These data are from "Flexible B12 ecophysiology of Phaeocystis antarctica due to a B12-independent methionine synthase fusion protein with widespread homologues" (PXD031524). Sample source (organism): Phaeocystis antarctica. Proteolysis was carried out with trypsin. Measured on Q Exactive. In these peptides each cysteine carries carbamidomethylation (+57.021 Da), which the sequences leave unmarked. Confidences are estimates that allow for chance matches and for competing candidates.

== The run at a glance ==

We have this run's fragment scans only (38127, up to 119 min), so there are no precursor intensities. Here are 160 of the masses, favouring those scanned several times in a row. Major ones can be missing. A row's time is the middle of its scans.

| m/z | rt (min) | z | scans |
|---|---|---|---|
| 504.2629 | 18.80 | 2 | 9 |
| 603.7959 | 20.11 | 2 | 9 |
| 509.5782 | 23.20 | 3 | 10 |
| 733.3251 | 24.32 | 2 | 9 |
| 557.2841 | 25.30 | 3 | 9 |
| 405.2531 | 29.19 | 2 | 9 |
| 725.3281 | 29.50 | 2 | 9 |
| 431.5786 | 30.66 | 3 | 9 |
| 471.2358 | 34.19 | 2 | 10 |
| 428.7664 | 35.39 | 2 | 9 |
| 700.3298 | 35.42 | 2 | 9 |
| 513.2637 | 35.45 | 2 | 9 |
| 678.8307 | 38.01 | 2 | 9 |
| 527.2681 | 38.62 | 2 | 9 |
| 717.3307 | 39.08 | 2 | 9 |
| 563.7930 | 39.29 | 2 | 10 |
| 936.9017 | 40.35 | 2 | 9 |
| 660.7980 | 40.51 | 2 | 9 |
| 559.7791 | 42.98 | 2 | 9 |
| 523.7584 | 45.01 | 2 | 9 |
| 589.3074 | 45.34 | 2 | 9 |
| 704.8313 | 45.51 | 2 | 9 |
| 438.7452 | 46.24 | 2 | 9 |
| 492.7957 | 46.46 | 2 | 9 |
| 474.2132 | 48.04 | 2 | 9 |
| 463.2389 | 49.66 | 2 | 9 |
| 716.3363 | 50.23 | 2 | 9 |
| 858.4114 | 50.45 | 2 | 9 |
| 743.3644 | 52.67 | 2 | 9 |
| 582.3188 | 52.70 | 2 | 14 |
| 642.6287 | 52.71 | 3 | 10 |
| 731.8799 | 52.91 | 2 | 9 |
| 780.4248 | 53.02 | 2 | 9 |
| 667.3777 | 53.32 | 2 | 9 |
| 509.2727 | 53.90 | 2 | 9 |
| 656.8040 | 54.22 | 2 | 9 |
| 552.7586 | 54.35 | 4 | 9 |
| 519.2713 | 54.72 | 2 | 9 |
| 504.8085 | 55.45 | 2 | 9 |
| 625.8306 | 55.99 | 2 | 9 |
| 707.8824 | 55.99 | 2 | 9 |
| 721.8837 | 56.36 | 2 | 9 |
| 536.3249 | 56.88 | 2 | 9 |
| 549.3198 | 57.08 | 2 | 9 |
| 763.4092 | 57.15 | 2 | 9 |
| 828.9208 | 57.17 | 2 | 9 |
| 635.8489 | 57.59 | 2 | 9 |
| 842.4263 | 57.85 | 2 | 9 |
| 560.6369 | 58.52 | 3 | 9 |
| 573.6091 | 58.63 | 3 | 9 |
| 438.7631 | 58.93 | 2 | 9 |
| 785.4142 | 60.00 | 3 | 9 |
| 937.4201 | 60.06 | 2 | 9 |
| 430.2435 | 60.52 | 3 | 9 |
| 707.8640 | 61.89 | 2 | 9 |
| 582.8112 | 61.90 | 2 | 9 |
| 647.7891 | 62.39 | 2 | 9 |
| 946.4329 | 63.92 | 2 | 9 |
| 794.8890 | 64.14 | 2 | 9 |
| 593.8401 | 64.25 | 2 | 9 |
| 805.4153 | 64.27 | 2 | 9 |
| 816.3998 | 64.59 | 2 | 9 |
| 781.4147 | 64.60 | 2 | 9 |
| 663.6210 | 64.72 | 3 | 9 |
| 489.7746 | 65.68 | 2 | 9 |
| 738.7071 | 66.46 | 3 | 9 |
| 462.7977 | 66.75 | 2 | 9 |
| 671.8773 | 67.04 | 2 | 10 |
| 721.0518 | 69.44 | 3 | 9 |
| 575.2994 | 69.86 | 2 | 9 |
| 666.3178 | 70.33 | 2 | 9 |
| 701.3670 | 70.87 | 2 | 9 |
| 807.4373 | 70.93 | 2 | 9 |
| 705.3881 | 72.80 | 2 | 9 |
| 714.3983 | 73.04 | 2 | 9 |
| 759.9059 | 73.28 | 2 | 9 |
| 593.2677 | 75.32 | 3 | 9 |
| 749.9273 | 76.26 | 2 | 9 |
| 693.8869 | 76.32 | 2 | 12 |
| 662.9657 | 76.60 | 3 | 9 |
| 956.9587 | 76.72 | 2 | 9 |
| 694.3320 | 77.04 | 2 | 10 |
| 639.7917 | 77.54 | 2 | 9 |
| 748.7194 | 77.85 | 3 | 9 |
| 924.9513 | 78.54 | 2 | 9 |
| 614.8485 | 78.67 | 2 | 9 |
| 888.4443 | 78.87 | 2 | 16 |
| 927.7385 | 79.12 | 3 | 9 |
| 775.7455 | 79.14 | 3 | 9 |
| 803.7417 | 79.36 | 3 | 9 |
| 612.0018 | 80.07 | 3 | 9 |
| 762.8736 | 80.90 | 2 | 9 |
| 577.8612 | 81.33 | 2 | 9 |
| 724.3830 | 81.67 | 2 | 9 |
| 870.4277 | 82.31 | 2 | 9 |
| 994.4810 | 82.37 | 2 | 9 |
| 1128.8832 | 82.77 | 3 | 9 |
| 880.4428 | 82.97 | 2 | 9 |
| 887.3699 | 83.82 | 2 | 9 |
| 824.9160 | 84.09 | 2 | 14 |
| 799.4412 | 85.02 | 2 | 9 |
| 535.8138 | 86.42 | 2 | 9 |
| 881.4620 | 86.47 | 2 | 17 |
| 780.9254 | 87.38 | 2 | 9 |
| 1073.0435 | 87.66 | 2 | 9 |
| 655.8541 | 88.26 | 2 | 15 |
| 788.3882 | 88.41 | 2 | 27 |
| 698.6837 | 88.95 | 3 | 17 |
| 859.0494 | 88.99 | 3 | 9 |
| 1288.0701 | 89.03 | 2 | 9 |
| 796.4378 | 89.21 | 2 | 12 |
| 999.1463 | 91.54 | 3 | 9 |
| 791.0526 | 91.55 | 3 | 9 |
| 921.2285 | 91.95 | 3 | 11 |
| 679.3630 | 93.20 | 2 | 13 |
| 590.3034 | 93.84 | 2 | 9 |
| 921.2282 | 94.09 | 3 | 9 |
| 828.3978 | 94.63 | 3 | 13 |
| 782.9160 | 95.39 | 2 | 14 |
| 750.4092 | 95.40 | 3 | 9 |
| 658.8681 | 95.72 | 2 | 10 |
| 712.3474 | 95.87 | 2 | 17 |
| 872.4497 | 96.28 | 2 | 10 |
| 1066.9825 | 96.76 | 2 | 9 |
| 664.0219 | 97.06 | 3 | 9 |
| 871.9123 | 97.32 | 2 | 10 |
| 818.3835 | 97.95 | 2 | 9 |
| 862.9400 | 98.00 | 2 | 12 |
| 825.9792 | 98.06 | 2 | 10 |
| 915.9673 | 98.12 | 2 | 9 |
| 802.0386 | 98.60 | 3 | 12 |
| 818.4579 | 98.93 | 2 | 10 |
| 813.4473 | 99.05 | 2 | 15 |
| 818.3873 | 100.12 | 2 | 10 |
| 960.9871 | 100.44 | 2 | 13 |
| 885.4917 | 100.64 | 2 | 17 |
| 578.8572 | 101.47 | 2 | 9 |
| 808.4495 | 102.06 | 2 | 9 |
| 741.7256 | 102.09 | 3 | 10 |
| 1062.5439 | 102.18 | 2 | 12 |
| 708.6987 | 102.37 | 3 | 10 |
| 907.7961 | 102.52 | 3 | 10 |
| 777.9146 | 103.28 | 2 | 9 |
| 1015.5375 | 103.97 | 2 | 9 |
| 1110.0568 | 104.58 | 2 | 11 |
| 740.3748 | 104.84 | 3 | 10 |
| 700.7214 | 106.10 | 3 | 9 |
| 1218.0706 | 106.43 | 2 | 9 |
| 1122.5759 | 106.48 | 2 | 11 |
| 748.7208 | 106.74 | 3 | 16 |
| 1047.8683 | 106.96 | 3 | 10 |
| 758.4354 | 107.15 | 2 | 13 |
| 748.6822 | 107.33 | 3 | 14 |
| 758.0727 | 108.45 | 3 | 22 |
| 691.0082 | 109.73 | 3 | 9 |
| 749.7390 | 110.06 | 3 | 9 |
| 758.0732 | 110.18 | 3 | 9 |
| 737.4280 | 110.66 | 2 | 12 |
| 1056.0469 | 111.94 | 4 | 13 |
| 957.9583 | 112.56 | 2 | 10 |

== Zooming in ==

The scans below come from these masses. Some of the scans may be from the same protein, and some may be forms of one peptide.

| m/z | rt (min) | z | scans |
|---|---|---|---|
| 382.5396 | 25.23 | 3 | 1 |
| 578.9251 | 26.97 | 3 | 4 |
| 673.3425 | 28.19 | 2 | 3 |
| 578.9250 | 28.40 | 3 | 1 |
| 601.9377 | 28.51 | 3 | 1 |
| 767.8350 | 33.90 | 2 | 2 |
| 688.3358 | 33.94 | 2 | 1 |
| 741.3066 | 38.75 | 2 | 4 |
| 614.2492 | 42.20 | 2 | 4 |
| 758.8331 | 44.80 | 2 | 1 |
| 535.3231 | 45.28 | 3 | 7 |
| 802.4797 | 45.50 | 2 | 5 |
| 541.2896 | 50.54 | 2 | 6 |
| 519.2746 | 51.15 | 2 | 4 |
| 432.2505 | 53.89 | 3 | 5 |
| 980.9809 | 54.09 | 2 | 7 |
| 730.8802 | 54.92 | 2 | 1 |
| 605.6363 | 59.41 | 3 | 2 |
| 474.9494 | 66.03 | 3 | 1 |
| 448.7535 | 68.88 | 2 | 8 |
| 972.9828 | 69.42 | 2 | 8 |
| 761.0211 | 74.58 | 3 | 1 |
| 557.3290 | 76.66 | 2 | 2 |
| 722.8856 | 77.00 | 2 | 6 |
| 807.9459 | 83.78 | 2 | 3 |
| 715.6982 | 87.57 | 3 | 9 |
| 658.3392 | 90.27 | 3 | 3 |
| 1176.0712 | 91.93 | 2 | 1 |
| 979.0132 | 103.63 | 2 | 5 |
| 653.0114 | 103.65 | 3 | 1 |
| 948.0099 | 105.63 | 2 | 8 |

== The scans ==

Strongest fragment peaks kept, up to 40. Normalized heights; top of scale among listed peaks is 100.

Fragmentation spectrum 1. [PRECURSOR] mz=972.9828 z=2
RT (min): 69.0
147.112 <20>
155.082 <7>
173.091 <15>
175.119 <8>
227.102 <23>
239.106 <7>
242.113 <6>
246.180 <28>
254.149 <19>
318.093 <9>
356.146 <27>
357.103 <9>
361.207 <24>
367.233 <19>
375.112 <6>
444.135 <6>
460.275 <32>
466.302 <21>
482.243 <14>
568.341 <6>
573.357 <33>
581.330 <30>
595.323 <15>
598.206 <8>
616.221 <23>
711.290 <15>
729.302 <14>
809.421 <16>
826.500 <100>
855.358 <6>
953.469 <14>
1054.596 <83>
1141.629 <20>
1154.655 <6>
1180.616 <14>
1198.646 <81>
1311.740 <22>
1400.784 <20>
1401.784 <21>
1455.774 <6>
Labelled peaks: 147.11 = y1 +K, 246.18 = y2 +V, 361.21 = y3 +D, 460.28 = y4 +V, 573.36 = y5 +I, 826.50 = y8 +PGV, 1054.60 = y10 +PM, 1141.63 = y11 +S, 1198.65 = y12 +G, 1311.74 = y13 +I, 1455.77 = y15 +GS, 173.09 = b2 +AT, 155.08 = b2-H2O, 242.11 = b3-H2O, 616.22 = b7-H2O, 729.30 = b8-H2O, 254.15 = int PGV, 318.09 = int SDD, 367.23 = int PGVI, 375.11 = int SDDG, 466.30 = int PGVIV, 482.24 = int PMPGV, 581.33 = int PGVIVD, 595.32 = int PMPGVI
Possible sequences:
* ATSDDGSIGSPMPGVIVDVK: 99%

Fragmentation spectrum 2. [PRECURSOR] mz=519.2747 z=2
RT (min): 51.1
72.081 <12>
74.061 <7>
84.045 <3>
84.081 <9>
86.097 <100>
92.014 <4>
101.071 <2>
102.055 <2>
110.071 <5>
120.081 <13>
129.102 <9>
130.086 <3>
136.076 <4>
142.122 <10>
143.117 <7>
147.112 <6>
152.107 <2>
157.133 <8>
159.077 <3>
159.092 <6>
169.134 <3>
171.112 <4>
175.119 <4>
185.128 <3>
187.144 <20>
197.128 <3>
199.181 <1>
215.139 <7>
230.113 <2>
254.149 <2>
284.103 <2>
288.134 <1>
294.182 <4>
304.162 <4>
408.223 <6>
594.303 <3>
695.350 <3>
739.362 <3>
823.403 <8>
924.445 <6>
Labelled peaks: 147.11 = y1 +K, 294.18 = y2 +F, 408.22 = y3 +N, 594.30 = y4 +W, 695.35 = y5 +T, 823.40 = y7 +GA, 924.45 = y8 +T, 215.14 = b2 +IT, 129.10 = y1-H2O, 130.09 = y1-NH3, 197.13 = b2-H2O, 254.15 = b3-H2O, 187.14 = a2, 159.08 = int TG, 230.11 = int TGA, 288.13 = int TW, 74.06 = immonium T, 84.08 = immonium K-NH3, 86.10 = immonium L/I, 120.08 = immonium F, 159.09 = immonium W
Possible sequences:
* ITGATWNFK: 99%

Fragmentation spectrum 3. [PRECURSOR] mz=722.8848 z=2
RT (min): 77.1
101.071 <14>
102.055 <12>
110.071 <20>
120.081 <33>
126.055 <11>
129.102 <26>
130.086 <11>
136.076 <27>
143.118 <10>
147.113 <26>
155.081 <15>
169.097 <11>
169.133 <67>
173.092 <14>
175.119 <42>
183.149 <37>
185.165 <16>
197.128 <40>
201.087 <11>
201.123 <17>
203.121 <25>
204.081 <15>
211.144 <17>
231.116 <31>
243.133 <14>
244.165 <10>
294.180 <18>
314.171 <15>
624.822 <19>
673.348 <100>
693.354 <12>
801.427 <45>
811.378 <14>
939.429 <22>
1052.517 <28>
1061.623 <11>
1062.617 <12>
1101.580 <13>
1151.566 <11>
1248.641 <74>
Labelled peaks: 175.12 = y1 +R, 811.38 = y7, 939.43 = y8 +Q, 1052.52 = y9 +L, 1248.64 = y11 +PV, 624.82 = y11^2+, 673.35 = y12^2+ +P, 197.13 = b2 +VP, 294.18 = b3 +P, 169.13 = a2, 101.07 = immonium Q, 102.06 = immonium E, 136.08 = immonium Y
Possible sequences:
* VPPVLQEYMGGVR: 99%

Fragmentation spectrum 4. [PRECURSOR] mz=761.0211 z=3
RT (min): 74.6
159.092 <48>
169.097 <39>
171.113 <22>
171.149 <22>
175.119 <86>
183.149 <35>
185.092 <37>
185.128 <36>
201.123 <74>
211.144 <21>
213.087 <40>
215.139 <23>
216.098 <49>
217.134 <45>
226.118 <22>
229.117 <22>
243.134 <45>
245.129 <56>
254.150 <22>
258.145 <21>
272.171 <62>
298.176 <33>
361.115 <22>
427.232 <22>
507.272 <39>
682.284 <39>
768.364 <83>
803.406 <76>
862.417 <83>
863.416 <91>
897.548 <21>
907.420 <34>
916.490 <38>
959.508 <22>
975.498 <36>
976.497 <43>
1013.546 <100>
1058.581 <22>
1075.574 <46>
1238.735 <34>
Labelled peaks: 682.28 = y11^2+, 243.13 = b2 +IE, 258.15 = y2-NH3, 215.14 = a2, 159.09 = immonium W
Possible sequences:
* IEQFVITSPDNNESWDMQK: 60%
* anything else: 40%

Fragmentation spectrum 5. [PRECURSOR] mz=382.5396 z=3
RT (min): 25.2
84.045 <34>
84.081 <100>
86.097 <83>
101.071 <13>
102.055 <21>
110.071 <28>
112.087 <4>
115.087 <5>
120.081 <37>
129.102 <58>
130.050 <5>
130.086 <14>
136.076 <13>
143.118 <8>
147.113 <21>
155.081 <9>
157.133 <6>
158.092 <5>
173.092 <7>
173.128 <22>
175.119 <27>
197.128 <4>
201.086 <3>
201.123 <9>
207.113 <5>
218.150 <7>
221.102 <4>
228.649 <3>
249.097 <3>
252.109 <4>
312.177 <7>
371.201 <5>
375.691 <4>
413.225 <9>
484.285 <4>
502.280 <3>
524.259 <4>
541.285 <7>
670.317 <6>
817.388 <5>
Labelled peaks: 175.12 = y1 +R, 312.18 = y2 +H, 413.23 = y3 +T, 207.11 = y3^2+, 541.29 = y4 +Q, 670.32 = y5 +E, 817.39 = y6 +F, 158.09 = y1-NH3, 524.26 = y4-NH3, 84.05 = immonium E-H2O, 84.08 = immonium K-NH3, 86.10 = immonium L/I, 101.07 = immonium Q, 102.06 = immonium E, 110.07 = immonium H, 112.09 = immonium R-NH3, 120.08 = immonium F
Possible sequences:
* KSLFEQTHR: 99%

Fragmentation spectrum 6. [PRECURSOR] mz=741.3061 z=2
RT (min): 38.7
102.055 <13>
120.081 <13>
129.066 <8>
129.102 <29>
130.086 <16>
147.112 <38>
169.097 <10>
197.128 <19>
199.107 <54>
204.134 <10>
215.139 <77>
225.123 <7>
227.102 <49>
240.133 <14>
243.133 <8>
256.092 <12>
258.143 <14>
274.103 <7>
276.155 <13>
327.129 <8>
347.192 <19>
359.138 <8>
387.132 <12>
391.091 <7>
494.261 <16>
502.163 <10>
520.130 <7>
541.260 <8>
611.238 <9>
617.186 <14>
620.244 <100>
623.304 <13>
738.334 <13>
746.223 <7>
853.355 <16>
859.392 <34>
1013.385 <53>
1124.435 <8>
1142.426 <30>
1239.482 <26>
Labelled peaks: 147.11 = y1 +K, 276.16 = y2 +E, 347.19 = y3 +A, 494.26 = y4 +F, 623.30 = y5 +E, 738.33 = y6 +D, 853.36 = y7 +D, 1013.39 = y8 +C, 1142.43 = y9 +E, 1239.48 = y10 +P, 620.24 = y10^2+, 243.13 = b2 +EL, 129.10 = y1-H2O, 130.09 = y1-NH3, 258.14 = y2-H2O, 225.12 = b2-H2O, 102.06 = a1, 215.14 = a2, 199.11 = int PE-CO, 227.10 = int PE, 387.13 = int PEC, 391.09 = int CDD, 520.13 = int ECDD, 617.19 = int PECDD, 746.22 = int PECDDE, 120.08 = immonium F
Possible sequences:
* ELPECDDEFAEK: 99%

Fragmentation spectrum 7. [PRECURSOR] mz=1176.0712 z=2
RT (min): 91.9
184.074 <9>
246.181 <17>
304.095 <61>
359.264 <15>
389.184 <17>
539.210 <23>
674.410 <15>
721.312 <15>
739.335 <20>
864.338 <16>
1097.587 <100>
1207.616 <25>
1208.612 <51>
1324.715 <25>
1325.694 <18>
Labelled peaks: 246.18 = y2 +VK, 359.26 = y3 +L, 674.41 = y6 +DSL, 1097.59 = y9 +PYY, 1324.72 = y11 +VQ, 304.10 = b3 +MDG, 1208.61 = y10-NH3, 389.18 = int QPY, 539.21 = int PYYD
Possible sequences:
* MDGIGYSGM(ox)VVQPYYDSLLVK: 85%
* M(ox)DGIGYSGMVVQPYYDSLLVK: 5%

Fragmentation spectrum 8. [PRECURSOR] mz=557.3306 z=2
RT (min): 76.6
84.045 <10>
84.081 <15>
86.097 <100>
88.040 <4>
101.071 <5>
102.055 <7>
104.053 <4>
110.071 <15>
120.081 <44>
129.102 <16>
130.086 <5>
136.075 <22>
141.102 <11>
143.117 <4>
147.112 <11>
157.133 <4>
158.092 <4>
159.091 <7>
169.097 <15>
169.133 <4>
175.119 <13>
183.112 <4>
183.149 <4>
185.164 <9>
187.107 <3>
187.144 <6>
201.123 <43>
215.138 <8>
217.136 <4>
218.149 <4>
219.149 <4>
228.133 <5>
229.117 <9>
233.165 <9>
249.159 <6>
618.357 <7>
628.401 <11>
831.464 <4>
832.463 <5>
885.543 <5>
Labelled peaks: 147.11 = y1 +K, 218.15 = y2 +A, 628.40 = y6, 885.54 = y9 +SGL, 229.12 = b2 +DL, 129.10 = y1-H2O, 130.09 = y1-NH3, 88.04 = a1, 201.12 = a2, 84.08 = immonium K-NH3, 86.10 = immonium L/I
Possible sequences:
* DLSGLPLSLAK: 90%

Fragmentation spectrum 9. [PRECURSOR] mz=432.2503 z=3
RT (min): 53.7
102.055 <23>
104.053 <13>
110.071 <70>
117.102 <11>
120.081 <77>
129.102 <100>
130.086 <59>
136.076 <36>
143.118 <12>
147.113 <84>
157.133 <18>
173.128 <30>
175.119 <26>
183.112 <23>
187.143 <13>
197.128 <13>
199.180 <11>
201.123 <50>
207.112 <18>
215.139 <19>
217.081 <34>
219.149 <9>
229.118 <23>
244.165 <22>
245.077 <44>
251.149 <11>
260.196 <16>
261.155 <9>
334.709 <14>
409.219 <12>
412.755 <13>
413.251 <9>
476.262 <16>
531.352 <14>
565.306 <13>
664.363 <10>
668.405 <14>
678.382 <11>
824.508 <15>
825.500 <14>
Labelled peaks: 147.11 = y1 +K, 260.20 = y2 +I, 531.35 = y5 +SIA, 668.41 = y6 +H, 334.71 = y6^2+, 824.51 = y8 +GV, 412.76 = y8^2+, 229.12 = b2 +LD, 129.10 = y1-H2O, 130.09 = y1-NH3, 201.12 = a2, 409.22 = int HSIA, 102.06 = immonium E, 110.07 = immonium H
Possible sequences:
* LDELGVHSIAIK: 99%

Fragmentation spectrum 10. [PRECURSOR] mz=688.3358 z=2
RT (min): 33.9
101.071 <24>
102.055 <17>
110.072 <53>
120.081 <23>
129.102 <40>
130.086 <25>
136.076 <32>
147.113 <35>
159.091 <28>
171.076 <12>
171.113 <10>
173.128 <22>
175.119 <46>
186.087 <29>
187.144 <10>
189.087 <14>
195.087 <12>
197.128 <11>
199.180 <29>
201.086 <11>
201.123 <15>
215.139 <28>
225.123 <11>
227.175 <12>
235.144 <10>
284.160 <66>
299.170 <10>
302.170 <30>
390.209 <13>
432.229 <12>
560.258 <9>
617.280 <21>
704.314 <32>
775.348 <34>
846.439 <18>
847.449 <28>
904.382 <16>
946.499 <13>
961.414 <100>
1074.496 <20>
Labelled peaks: 175.12 = y1 +R, 560.26 = y4 +PQC, 617.28 = y5 +G, 704.31 = y6 +S, 775.35 = y7 +A, 904.38 = y8 +E, 961.41 = y9 +G, 1074.50 = y10 +I, 189.09 = b2 +TS, 302.17 = b3 +L, 171.08 = b2-H2O, 284.16 = b3-H2O, 171.11 = int IG, 173.13 = int SL-CO, 199.18 = int LI-CO, 201.09 = int EA, 201.12 = int SL, 227.18 = int LI, 101.07 = immonium Q, 102.06 = immonium E
Possible sequences:
* TSLIGEASGPQCR: 99%

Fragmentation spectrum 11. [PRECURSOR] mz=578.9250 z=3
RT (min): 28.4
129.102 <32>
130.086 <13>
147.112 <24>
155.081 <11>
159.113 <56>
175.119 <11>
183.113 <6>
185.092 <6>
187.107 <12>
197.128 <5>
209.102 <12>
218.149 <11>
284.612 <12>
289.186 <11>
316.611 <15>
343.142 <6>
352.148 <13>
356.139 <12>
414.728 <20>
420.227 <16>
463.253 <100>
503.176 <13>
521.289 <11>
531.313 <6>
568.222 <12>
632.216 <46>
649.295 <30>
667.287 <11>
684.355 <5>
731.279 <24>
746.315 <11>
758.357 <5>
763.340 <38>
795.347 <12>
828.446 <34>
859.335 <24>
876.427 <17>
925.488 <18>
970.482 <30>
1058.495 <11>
Labelled peaks: 147.11 = y1 +K, 218.15 = y2 +A, 289.19 = y3 +A, 420.23 = y4 +M, 649.30 = y7 +GGD, 763.34 = y8 +N, 876.43 = y9 +I, 209.10 = b2 +AH, 356.14 = b3 +M(ox), 503.18 = b4 +M(ox), 632.22 = b5 +E, 316.61 = b5^2+, 731.28 = b6 +V, 859.34 = b7 +Q, 129.10 = y1-H2O, 130.09 = y1-NH3, 746.32 = y8-NH3, 667.29 = b6-CH4SO, 795.35 = b7-CH4SO
Possible sequences:
* AHM(ox)M(ox)EVQINGGDMAAK: 99%

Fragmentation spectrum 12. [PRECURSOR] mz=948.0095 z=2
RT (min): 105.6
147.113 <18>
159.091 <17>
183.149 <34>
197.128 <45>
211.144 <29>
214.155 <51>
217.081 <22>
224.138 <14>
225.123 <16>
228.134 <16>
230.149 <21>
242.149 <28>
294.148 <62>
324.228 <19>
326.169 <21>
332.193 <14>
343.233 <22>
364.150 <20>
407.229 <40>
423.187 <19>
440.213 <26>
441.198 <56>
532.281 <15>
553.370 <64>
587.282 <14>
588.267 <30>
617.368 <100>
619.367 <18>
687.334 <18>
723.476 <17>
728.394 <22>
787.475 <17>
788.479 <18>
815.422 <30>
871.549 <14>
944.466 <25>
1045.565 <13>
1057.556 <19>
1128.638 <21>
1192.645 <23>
Labelled peaks: 147.11 = y1 +K, 294.15 = y2 +M(ox), 407.23 = y3 +I, 617.37 = y5 +PI, 787.48 = y7 +GL, 242.15 = b2 +QL, 230.15 = y2-CH4SO, 343.23 = y3-CH4SO, 553.37 = y5-CH4SO, 723.48 = y7-CH4SO, 1045.57 = y9-NH3, 224.14 = b2-H2O, 225.12 = b2-NH3, 326.17 = b3-NH3, 440.21 = b4-H2O, 441.20 = b4-NH3, 587.28 = b5-H2O, 588.27 = b5-NH3, 687.33 = b6-NH3, 214.16 = a2, 183.15 = int LP-CO, 211.14 = int LP, 217.08 = int TD, 324.23 = int LPI, 364.15 = int TDF
Possible sequences:
* QLTDFVEQFGLPIIM(ox)K: 90%

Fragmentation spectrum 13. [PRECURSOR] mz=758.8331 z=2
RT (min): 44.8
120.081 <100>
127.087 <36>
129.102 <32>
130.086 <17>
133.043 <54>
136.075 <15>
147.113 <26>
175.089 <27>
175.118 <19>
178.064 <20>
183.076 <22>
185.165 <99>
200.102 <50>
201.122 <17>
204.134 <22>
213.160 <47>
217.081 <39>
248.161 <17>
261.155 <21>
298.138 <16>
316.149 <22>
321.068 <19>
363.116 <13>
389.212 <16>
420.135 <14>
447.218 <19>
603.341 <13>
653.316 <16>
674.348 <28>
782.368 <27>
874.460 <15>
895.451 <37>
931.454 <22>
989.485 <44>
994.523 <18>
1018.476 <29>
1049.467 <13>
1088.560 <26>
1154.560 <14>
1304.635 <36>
Labelled peaks: 147.11 = y1 +K, 248.16 = y2 +T, 782.37 = y6, 895.45 = y7 +L, 994.52 = y8 +V, 1154.56 = y9 +C, 363.12 = b3 +AMC, 129.10 = y1-H2O, 130.09 = y1-NH3, 175.09 = a2, 133.04 = immonium C(cam), 136.08 = immonium Y
Possible sequences:
* AMCCVLENYQTK: 99%

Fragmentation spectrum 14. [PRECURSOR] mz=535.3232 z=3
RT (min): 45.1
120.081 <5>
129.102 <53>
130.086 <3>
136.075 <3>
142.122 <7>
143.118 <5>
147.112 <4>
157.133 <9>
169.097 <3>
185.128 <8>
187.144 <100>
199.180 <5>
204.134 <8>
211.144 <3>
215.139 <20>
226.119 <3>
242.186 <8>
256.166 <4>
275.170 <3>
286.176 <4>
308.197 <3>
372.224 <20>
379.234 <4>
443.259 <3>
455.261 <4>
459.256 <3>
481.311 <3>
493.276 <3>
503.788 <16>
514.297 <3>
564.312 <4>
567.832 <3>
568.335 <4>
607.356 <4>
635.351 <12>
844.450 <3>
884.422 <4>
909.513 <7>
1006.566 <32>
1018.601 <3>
Labelled peaks: 147.11 = y1 +K, 204.13 = y2 +G, 275.17 = y3 +A, 372.22 = y4 +P, 443.26 = y5 +A, 514.30 = y6 +A, 909.51 = y10, 455.26 = y10^2+, 1006.57 = y11 +P, 503.79 = y11^2+, 567.83 = y12^2+ +K, 215.14 = b2 +TI, 286.18 = b3 +A, 129.10 = y1-H2O, 130.09 = y1-NH3, 187.14 = a2, 157.13 = int IA-CO, 169.10 = int AP, 185.13 = int IA, 211.14 = int PL, 226.12 = int PAG, 242.19 = int IK, 256.17 = int IAA, 308.20 = int PPL, 379.23 = int PPLA, 493.28 = int PPLAN, 564.31 = int PPLANA, 568.34 = y12^2+ M+1
Possible sequences:
* TIAAIKPPLANAAPAGK: 99%

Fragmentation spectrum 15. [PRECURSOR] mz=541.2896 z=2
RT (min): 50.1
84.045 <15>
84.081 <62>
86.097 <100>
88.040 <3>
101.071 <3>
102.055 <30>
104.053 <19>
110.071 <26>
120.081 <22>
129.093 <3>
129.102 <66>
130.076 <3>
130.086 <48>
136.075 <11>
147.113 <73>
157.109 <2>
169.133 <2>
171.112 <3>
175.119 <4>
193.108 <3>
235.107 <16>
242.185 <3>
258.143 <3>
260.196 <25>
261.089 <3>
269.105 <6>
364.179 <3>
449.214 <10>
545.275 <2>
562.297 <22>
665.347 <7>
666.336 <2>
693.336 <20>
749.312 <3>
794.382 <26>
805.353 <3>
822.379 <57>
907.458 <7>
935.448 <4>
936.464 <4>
Labelled peaks: none
Possible sequences: unassigned

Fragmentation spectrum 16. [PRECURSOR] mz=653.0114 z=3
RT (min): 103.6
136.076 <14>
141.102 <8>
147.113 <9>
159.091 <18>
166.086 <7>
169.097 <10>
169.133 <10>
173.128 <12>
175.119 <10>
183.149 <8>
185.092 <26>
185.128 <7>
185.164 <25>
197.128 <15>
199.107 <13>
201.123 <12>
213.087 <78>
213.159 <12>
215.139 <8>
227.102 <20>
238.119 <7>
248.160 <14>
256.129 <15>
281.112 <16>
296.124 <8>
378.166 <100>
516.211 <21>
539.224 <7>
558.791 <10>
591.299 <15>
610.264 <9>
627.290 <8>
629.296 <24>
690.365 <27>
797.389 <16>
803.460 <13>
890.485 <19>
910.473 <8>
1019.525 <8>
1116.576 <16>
Labelled peaks: 147.11 = y1 +K, 248.16 = y2 +T, 591.30 = y5 +DEV, 690.37 = y6 +V, 890.49 = y8 +SI, 1019.53 = y9 +E, 1116.58 = y10 +P, 558.79 = y10^2+, 213.16 = b2 +VL, 185.16 = a2, 238.12 = int PAS-H2O, 256.13 = int PAS, 516.21 = int PASME, 629.30 = int PASMEL
Possible sequences:
* VLPASMELPESIVDEVTK: 99%

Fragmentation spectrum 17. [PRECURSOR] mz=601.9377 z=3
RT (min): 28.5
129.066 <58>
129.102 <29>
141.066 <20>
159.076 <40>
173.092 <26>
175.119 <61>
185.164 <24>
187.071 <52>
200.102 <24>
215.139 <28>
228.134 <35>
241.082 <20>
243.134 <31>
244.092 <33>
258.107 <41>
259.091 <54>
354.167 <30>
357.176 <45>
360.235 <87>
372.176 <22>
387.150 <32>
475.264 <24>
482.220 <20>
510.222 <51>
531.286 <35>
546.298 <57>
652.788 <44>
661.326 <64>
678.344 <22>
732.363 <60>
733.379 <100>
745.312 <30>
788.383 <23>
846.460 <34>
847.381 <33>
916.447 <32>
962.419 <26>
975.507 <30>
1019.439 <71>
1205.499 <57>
Labelled peaks: 175.12 = y1 +R, 1019.44 = y9, 510.22 = y9^2+, 652.79 = y12^2+ +AVD, 259.09 = b2 +(ac)-ES, 387.15 = b4 +AG, 241.08 = b2-H2O, 482.22 = b5-H2O
Possible sequences:
* (ac)-ESAGLAVDEADEEAAER: 90%

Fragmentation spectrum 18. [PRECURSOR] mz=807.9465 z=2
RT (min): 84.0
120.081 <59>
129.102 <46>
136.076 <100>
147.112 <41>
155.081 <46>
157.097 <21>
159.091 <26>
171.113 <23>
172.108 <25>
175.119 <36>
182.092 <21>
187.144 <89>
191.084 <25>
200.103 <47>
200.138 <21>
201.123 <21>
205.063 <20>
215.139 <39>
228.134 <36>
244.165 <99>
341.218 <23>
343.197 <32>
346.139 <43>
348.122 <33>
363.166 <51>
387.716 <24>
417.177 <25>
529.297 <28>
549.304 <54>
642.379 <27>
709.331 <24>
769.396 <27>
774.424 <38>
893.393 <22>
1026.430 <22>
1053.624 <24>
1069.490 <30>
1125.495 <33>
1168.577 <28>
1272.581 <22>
Labelled peaks: 147.11 = y1 +K, 244.17 = y2 +P, 529.30 = y5 +GDI, 642.38 = y6 +L, 1053.62 = y10, 200.10 = b2 +QA, 363.17 = b3 +Y, 129.10 = y1-H2O, 182.09 = b2-H2O, 346.14 = b3-NH3, 417.18 = b4-NH3, 172.11 = a2, 341.22 = int NLL, 136.08 = immonium Y
Possible sequences:
* QAYAQANLLLGDIPK: 99%

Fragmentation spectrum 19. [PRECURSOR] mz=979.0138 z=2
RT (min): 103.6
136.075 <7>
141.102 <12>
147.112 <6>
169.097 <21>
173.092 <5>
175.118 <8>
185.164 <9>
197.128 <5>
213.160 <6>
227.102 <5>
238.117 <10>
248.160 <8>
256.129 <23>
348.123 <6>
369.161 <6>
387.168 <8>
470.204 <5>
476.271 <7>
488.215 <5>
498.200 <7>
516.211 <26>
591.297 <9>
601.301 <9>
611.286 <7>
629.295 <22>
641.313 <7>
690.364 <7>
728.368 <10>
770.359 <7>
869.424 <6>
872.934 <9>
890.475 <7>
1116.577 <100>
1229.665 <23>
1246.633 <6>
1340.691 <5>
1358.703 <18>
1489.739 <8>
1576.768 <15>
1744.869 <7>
The same neutral mass as scan 16, at another charge and at about the same time. Shared peaks include that scan's b2, y1, y2, y5, y6, y8 and y10.
Labelled peaks: 147.11 = y1 +K, 248.16 = y2 +T, 476.27 = y4 +EV, 591.30 = y5 +D, 690.36 = y6 +V, 890.48 = y8 +SI, 1116.58 = y10 +PE, 1229.67 = y11 +L, 1358.70 = y12 +E, 1489.74 = y13 +M, 1576.77 = y14 +S, 1744.87 = y16 +PA, 872.93 = y16^2+, 213.16 = b2 +VL, 728.37 = b7, 1340.69 = y12-H2O, 185.16 = a2, 141.10 = int PA-CO, 169.10 = int PA, 227.10 = int PE, 238.12 = int PAS-H2O, 256.13 = int PAS, 348.12 = int SME, 387.17 = int PASM, 516.21 = int PASME, 629.30 = int PASMEL, 641.31 = int PESIVD
Possible sequences:
* VLPASMELPESIVDEVTK: 99%

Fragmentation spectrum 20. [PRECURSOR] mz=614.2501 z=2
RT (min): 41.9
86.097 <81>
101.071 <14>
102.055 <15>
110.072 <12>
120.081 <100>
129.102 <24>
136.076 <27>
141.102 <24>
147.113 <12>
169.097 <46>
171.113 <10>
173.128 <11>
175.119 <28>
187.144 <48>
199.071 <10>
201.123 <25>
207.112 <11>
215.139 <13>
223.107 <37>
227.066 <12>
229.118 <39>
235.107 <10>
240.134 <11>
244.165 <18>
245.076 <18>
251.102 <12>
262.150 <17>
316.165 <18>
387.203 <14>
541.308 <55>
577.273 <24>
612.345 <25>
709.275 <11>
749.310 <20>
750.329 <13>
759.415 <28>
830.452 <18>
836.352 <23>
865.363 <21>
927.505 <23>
Labelled peaks: 175.12 = y1 +R, 262.15 = y2 +S, 577.27 = y4 +WE, 836.35 = y7 +SGD, 245.08 = b2 +ED, 227.07 = b2-H2O, 102.06 = a1, 120.08 = immonium F
Possible sequences:
* EDFSGDWESR: 99%
Another precursor seems to contribute: VEAPAFAPPATR/2 at m/z 613.83, with 229.12 = b2, 541.31 = y5, 612.35 = y6, 759.42 = y7, 830.45 = y8, 927.51 = y9

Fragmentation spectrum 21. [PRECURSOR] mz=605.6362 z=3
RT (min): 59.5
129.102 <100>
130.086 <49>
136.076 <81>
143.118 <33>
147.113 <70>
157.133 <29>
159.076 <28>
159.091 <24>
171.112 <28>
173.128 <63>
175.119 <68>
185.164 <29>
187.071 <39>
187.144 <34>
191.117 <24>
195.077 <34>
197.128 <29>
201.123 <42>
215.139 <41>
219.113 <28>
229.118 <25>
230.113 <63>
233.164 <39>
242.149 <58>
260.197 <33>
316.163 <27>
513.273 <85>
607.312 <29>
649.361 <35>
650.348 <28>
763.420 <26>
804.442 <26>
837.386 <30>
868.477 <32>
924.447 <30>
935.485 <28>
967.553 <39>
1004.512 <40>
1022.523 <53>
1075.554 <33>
Labelled peaks: 147.11 = y1 +K, 260.20 = y2 +L, 187.14 = y3^2+ +I, 804.44 = y7, 1004.51 = y9 +AE, 1075.55 = y10 +A, 230.11 = b2 +TQ, 129.10 = y1-H2O, 130.09 = y1-NH3
Possible sequences:
* TQELMHAAETTNDILK: 90%

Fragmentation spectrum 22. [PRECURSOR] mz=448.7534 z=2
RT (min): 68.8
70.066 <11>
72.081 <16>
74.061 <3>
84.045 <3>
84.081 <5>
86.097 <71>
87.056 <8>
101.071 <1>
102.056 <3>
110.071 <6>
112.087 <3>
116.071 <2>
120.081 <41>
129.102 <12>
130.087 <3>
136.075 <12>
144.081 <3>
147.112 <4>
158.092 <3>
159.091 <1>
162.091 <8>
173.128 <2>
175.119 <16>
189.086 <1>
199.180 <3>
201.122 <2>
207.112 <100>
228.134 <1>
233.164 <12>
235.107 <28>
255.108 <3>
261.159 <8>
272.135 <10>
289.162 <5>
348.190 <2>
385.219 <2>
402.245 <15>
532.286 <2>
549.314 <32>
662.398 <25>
Labelled peaks: 175.12 = y1 +R, 289.16 = y2 +N, 402.25 = y3 +I, 549.31 = y4 +F, 662.40 = y5 +L, 235.11 = b2 +SF, 348.19 = b3 +L, 158.09 = y1-NH3, 272.14 = y2-NH3, 385.22 = y3-NH3, 532.29 = y4-NH3, 207.11 = a2, 228.13 = int IN, 233.16 = int FL-CO, 261.16 = int FL, 86.10 = immonium L/I, 87.06 = immonium N, 112.09 = immonium R-NH3, 120.08 = immonium F
Possible sequences:
* SFLFINR: 99%

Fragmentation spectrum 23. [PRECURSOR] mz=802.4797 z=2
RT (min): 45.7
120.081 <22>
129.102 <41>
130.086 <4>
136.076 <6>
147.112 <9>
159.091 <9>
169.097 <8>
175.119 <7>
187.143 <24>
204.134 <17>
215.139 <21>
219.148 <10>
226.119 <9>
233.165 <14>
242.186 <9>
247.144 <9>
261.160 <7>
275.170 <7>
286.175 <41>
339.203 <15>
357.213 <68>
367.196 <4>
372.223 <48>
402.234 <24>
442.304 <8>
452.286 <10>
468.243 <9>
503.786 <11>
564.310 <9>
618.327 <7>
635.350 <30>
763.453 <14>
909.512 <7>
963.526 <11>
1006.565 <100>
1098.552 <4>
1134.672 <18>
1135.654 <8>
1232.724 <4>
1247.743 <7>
Same neutral mass as scan 14, at another charge. Recurring here: scan 14's b3, y1, y2, y3, y4, y10, y11 and y11^2+.
Labelled peaks: 147.11 = y1 +K, 204.13 = y2 +G, 275.17 = y3 +A, 372.22 = y4 +P, 909.51 = y10, 1006.57 = y11 +P, 503.79 = y11^2+, 1247.74 = y13 +IK, 215.14 = b2 +TI, 286.18 = b3 +A, 357.21 = b4 +A, 1232.72 = b13, 129.10 = y1-H2O, 130.09 = y1-NH3, 339.20 = b4-H2O, 452.29 = b5-H2O, 187.14 = a2, 169.10 = int AP, 226.12 = int PAG, 242.19 = int IK, 564.31 = int PPLANA
Possible sequences:
* TIAAIKPPLANAAPAGK: 99%

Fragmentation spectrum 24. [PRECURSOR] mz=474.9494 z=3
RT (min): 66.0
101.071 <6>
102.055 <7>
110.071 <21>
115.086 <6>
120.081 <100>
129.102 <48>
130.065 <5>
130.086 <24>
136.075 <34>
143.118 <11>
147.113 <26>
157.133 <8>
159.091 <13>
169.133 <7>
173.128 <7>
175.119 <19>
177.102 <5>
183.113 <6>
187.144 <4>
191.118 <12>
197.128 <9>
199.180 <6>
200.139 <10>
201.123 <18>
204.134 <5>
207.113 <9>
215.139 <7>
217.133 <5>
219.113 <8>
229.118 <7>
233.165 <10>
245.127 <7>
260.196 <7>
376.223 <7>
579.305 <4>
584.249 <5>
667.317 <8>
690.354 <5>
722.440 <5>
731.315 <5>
Labelled peaks: 147.11 = y1 +K, 260.20 = y2 +I, 129.10 = y1-H2O, 130.09 = y1-NH3, 102.06 = immonium E, 110.07 = immonium H
Possible sequences:
* KLDELGVHSIAIK: 60%
* anything else: 40%

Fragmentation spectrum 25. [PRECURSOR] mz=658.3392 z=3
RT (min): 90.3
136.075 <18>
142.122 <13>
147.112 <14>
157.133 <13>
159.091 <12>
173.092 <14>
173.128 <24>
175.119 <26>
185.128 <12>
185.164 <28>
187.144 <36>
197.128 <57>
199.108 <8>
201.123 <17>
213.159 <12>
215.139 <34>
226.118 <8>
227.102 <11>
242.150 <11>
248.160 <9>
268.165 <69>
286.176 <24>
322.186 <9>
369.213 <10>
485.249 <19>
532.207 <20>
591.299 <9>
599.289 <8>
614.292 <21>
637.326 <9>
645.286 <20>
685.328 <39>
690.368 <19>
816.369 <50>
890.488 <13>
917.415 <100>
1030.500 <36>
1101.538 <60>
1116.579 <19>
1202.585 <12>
Compared with scan 19, this peptide measures about 15.98 Da heavier. Shared peaks include scan 19's b2, y1, y2, y5, y6, y8 and y10.
Labelled peaks: 147.11 = y1 +K, 248.16 = y2 +T, 591.30 = y5 +DEV, 690.37 = y6 +V, 890.49 = y8 +SI, 1116.58 = y10 +PE, 213.16 = b2 +VL, 185.16 = a2
Possible sequences:
* VLPASM(ox)ELPESIVDEVTK: 90%

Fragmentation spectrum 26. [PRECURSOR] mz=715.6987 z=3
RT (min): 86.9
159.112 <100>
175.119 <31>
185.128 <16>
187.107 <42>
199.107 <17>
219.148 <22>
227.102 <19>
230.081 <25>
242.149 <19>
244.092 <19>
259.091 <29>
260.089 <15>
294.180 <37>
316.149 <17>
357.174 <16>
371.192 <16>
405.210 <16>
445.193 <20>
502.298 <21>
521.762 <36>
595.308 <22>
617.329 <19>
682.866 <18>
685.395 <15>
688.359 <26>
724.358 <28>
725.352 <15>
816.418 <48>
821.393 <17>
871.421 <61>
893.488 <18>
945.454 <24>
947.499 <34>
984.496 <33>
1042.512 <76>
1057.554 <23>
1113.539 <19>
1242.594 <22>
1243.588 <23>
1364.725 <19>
Labelled peaks: none
Possible sequences: not identified

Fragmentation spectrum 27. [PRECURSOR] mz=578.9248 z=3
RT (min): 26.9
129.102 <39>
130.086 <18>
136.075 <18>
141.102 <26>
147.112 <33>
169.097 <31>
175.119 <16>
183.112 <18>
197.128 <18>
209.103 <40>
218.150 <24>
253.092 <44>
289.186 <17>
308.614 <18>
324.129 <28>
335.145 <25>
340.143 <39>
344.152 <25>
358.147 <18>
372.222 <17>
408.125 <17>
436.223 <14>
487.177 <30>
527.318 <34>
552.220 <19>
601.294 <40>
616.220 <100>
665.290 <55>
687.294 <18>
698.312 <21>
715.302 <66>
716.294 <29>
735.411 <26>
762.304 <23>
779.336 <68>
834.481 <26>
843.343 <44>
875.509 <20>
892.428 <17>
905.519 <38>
The same precursor as scan 11, but 2 min earlier. A modification may sit on another residue here, which would move the fragments between the two sites. The peaks in common include scan 11's b2, y1, y2 and y3.
Labelled peaks: 147.11 = y1 +K, 218.15 = y2 +A, 289.19 = y3 +A, 436.22 = y4 +M(ox), 665.29 = y7 +GGD, 779.34 = y8 +N, 698.31 = y13^2+, 209.10 = b2 +AH, 340.14 = b3 +M, 487.18 = b4 +M(ox), 616.22 = b5 +E, 308.61 = b5^2+, 358.15 = b6^2+ +V, 843.34 = b7 +Q, 129.10 = y1-H2O, 130.09 = y1-NH3, 372.22 = y4-CH4SO, 601.29 = y7-CH4SO, 762.30 = y8-NH3, 552.22 = b5-CH4SO, 892.43 = b8-CH4SO, 408.13 = int MM(ox)E
Possible sequences:
* AHMM(ox)EVQINGGDM(ox)AAK: 95%

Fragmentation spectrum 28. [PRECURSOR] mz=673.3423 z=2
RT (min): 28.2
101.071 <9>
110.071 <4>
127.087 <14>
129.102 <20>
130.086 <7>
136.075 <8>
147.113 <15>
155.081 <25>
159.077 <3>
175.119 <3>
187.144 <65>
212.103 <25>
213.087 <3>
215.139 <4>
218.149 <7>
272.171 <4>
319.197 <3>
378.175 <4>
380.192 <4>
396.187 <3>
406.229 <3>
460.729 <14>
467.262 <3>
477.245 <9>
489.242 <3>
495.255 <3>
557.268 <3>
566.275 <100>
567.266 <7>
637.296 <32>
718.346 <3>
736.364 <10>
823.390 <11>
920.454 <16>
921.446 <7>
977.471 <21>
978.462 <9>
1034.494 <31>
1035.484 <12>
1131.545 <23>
Labelled peaks: 147.11 = y1 +K, 218.15 = y2 +A, 319.20 = y3 +T, 406.23 = y4 +S, 637.30 = y6 +AC, 736.36 = y7 +V, 823.39 = y8 +S, 920.45 = y9 +P, 460.73 = y9^2+, 977.47 = y10 +G, 489.24 = y10^2+, 1034.49 = y11 +G, 1131.55 = y12 +P, 566.28 = y12^2+, 215.14 = b2 +TI, 129.10 = y1-H2O, 130.09 = y1-NH3, 718.35 = y7-H2O, 557.27 = y12-H2O^2+, 187.14 = a2, 127.09 = int PG-CO, 155.08 = int PG, 212.10 = int PGG, 396.19 = int PGGPS, 495.26 = int PGGPSV
Possible sequences:
* TIPGGPSVACSTAK: 99%

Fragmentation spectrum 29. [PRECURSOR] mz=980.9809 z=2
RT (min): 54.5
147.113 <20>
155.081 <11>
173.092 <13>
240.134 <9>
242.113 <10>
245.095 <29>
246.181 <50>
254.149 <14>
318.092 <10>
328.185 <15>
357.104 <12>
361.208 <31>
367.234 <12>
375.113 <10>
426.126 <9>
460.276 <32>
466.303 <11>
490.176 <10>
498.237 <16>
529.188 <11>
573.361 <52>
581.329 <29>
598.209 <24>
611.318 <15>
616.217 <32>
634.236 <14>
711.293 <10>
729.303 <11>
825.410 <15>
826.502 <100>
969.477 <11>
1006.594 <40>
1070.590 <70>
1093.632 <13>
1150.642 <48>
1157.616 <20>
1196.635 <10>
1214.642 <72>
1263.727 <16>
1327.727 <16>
Relative to scan 1, this peptide measures about 16.00 Da heavier. The peaks in common include that scan's b2, y1, y2, y3, y4, y5 and y8. Shifted by that mass: scan 1's y10 to 1070.59, y11 to 1157.62, y12 to 1214.64, y13 to 1327.73.
Labelled peaks: 147.11 = y1 +K, 246.18 = y2 +V, 361.21 = y3 +D, 460.28 = y4 +V, 573.36 = y5 +I, 826.50 = y8 +PGV, 1070.59 = y10 +PM(ox), 1157.62 = y11 +S, 1214.64 = y12 +G, 1327.73 = y13 +I, 173.09 = b2 +AT, 490.18 = b5 +SDD, 634.24 = b7 +GS, 1006.59 = y10-CH4SO, 1150.64 = y12-CH4SO, 1196.64 = y12-H2O, 1263.73 = y13-CH4SO, 155.08 = b2-H2O, 242.11 = b3-H2O, 529.19 = b6-H2O, 616.22 = b7-H2O, 729.30 = b8-H2O, 245.10 = int PM(ox), 254.15 = int PGV, 318.09 = int SDD, 328.19 = int IVD, 367.23 = int PGVI, 375.11 = int SDDG, 466.30 = int PGVIV, 498.24 = int PM(ox)PGV, 581.33 = int PGVIVD, 611.32 = int PM(ox)PGVI
Possible sequences:
* ATSDDGSIGSPM(ox)PGVIVDVK: 99%

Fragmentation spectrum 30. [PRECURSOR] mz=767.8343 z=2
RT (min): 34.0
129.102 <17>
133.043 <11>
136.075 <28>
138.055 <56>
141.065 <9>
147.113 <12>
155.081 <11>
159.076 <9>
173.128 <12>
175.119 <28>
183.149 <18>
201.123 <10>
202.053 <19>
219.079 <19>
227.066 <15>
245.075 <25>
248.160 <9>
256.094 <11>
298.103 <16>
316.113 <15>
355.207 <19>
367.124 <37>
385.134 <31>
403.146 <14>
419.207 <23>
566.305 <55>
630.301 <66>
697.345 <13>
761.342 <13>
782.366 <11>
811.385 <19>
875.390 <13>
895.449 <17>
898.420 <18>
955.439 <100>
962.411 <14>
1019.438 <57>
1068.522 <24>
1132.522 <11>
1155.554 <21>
Labelled peaks: 147.11 = y1 +K, 248.16 = y2 +T, 782.37 = y6, 895.45 = y7 +L, 219.08 = b2 +AM(ox), 129.10 = y1-H2O, 155.08 = b2-CH4SO, 133.04 = immonium C(cam), 136.08 = immonium Y
Possible sequences:
* AM(ox)CCVLENYQTK picked at isotope +2: 85%
* anything else: 15%

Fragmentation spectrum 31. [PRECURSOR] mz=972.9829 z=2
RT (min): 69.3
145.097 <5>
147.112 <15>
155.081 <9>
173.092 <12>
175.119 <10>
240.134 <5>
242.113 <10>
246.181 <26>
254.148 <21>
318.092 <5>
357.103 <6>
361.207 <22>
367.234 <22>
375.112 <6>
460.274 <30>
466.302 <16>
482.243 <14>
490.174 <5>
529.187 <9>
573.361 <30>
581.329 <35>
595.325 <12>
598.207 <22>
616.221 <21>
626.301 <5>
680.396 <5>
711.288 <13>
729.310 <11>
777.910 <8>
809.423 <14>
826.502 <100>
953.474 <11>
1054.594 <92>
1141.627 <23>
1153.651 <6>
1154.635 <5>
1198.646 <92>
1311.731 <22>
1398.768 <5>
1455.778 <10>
The same precursor as scan 1 and at about the same time. Recurring here: scan 1's y4, y5, y8, y10, y11, y12, y13 and y15.
Labelled peaks: 147.11 = y1 +K, 246.18 = y2 +V, 361.21 = y3 +D, 460.27 = y4 +V, 573.36 = y5 +I, 826.50 = y8 +PGV, 1054.59 = y10 +PM, 1141.63 = y11 +S, 1198.65 = y12 +G, 1311.73 = y13 +I, 1398.77 = y14 +S, 1455.78 = y15 +G, 173.09 = b2 +AT, 490.17 = b5 +SDD, 155.08 = b2-H2O, 242.11 = b3-H2O, 529.19 = b6-H2O, 616.22 = b7-H2O, 729.31 = b8-H2O, 145.10 = a2, 254.15 = int PGV, 318.09 = int SDD, 367.23 = int PGVI, 375.11 = int SDDG, 466.30 = int PGVIV, 482.24 = int PMPGV, 581.33 = int PGVIVD, 595.33 = int PMPGVI
Possible sequences:
* ATSDDGSIGSPMPGVIVDVK: 99%

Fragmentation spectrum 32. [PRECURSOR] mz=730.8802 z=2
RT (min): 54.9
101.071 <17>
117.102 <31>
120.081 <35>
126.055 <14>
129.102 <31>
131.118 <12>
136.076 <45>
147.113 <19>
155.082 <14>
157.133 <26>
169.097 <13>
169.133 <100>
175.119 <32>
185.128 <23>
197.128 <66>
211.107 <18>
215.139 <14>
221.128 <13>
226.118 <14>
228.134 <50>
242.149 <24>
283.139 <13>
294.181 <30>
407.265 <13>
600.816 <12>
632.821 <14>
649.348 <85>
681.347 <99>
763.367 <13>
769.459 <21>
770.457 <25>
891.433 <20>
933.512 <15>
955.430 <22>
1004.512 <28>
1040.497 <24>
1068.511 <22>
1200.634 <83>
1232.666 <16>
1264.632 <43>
Compared with scan 3, this peptide measures about 15.99 Da heavier. Recurring here: that scan's b2, b3 and y1. Shifted by that mass, divided by the ion's charge: scan 3's y8 to 955.43, y9 to 1068.51, y11 to 1264.63, y11^2+ to 632.82, y12^2+ to 681.35.
Labelled peaks: 175.12 = y1 +R, 955.43 = y8, 1068.51 = y9 +L, 1264.63 = y11 +PV, 632.82 = y11^2+, 681.35 = y12^2+ +P, 197.13 = b2 +VP, 294.18 = b3 +P, 891.43 = y8-CH4SO, 1004.51 = y9-CH4SO, 1200.63 = y11-CH4SO, 649.35 = y12-CH4SO^2+, 169.13 = a2, 407.27 = int PPVL, 101.07 = immonium Q, 136.08 = immonium Y
Possible sequences:
* VPPVLQEYM(ox)GGVR: 99%

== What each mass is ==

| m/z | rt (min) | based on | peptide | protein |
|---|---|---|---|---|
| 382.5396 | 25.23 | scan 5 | KSLFEQTHR | Ribosomal protein L3 (A0A7S0NGC1) |
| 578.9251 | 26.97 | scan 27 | AHMM(ox)EVQINGGDM(ox)AAK | Ribosomal protein L3 (A0A7S0NGC1) |
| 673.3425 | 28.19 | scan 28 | TIPGGPSVACSTAK | asparagine synthase (glutamine-hydrolyzing) (A0A7S0HVZ3) |
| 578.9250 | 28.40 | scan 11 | AHM(ox)M(ox)EVQINGGDMAAK | Ribosomal protein L3 (A0A7S0NGC1) |
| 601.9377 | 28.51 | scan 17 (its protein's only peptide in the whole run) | (ac)-ESAGLAVDEADEEAAER | Hydroxyproline O-arabinosyltransferase-like domain-containing protein (A0A7S0NGG4) (rests on one peptide) |
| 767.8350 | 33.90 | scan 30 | AM(ox)CCVLENYQTK picked at isotope +2 | serine--tRNA ligase (A0A7S0F1D6) |
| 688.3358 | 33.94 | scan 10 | TSLIGEASGPQCR | NADH dehydrogenase [ubiquinone] flavoprotein 2, mitochondrial (A0A7S0I648) |
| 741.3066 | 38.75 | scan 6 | ELPECDDEFAEK | peptidylprolyl isomerase (A0A7S0I4M1) |
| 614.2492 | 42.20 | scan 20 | EDFSGDWESR | Calreticulin (A0A7S0HGS6) |
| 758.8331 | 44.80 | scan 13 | AMCCVLENYQTK | serine--tRNA ligase (A0A7S0F1D6) |
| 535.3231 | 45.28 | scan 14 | TIAAIKPPLANAAPAGK | Pyruvate carboxylase (A0A7S0HFK9) |
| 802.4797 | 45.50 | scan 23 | TIAAIKPPLANAAPAGK | Pyruvate carboxylase (A0A7S0HFK9) |
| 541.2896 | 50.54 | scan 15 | no label | - |
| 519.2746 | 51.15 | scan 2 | ITGATWNFK | Pyruvate carboxylase (A0A7S0HFK9) |
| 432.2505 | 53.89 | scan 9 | LDELGVHSIAIK | Pyruvate carboxylase (A0A7S0HFK9) |
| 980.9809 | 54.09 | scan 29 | ATSDDGSIGSPM(ox)PGVIVDVK | Pyruvate carboxylase (A0A7S0HFK9) |
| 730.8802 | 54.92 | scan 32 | VPPVLQEYM(ox)GGVR | serine--tRNA ligase (A0A7S0F1D6) |
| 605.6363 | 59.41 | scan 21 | TQELMHAAETTNDILK | Pyruvate carboxylase (A0A7S0HFK9) |
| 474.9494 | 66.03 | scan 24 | KLDELGVHSIAIK (uncertain) | Pyruvate carboxylase (A0A7S0HFK9), if the peptide is right |
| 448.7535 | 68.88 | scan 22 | SFLFINR | Large ribosomal subunit protein eL24-related N-terminal domain-containing protein (A0A7S0EZX2) |
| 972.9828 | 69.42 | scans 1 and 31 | ATSDDGSIGSPMPGVIVDVK | Pyruvate carboxylase (A0A7S0HFK9) |
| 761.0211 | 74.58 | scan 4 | IEQFVITSPDNNESWDMQK (uncertain) | serine--tRNA ligase (A0A7S0F1D6), if the peptide is right |
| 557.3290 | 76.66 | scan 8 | DLSGLPLSLAK | NADH dehydrogenase [ubiquinone] flavoprotein 2, mitochondrial (A0A7S0I648) |
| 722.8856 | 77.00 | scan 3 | VPPVLQEYMGGVR | serine--tRNA ligase (A0A7S0F1D6) |
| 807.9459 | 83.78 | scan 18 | QAYAQANLLLGDIPK | Pyruvate carboxylase (A0A7S0HFK9) |
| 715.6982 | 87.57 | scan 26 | no label | - |
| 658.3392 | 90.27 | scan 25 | VLPASM(ox)ELPESIVDEVTK | peptidylprolyl isomerase (A0A7S0I4M1) |
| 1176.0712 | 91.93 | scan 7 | MDGIGYSGM(ox)VVQPYYDSLLVK (site uncertain) | Pyruvate carboxylase (A0A7S0HFK9) |
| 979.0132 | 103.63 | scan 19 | VLPASMELPESIVDEVTK | peptidylprolyl isomerase (A0A7S0I4M1) |
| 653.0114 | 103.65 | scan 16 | VLPASMELPESIVDEVTK | peptidylprolyl isomerase (A0A7S0I4M1) |
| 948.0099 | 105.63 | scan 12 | QLTDFVEQFGLPIIM(ox)K | Pyruvate carboxylase (A0A7S0HFK9) |

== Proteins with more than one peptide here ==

- Scans 1, 2, 7, 9, 12, 14, 18, 21, 23, 29 and 31: 8 peptides of Pyruvate carboxylase (PANT1444_LOCUS3709, A0A7S0HFK9). These scans cover residues 178-193, 406-426, 488-496, 540-556, 606-621, 752-763, 912-926 and 1131-1150 of its 1209 residues. Scan 24 may belong here too.
- Scans 3, 13, 30 and 32: 2 peptides of serine--tRNA ligase (PANT1444_LOCUS15412, A0A7S0F1D6). These scans cover residues 401-412 and 417-429 of its 508 residues. Scan 4 may belong here too.
- Scans 5, 11 and 27: 2 peptides of Ribosomal protein L3 (PANT1444_LOCUS20510, A0A7S0NGC1). These scans cover residues 176-191 and 340-348 of its 389 residues.
- Scans 6, 16, 19 and 25: 2 peptides of peptidylprolyl isomerase (PANT1444_LOCUS20519, A0A7S0I4M1). These scans cover residues 309-320 and 361-378 of its 547 residues.
- Scans 8 and 10: 2 peptides of NADH dehydrogenase [ubiquinone] flavoprotein 2, mitochondrial (PANT1444_LOCUS21724, A0A7S0I648). These scans cover residues 274-297 of its 297 residues.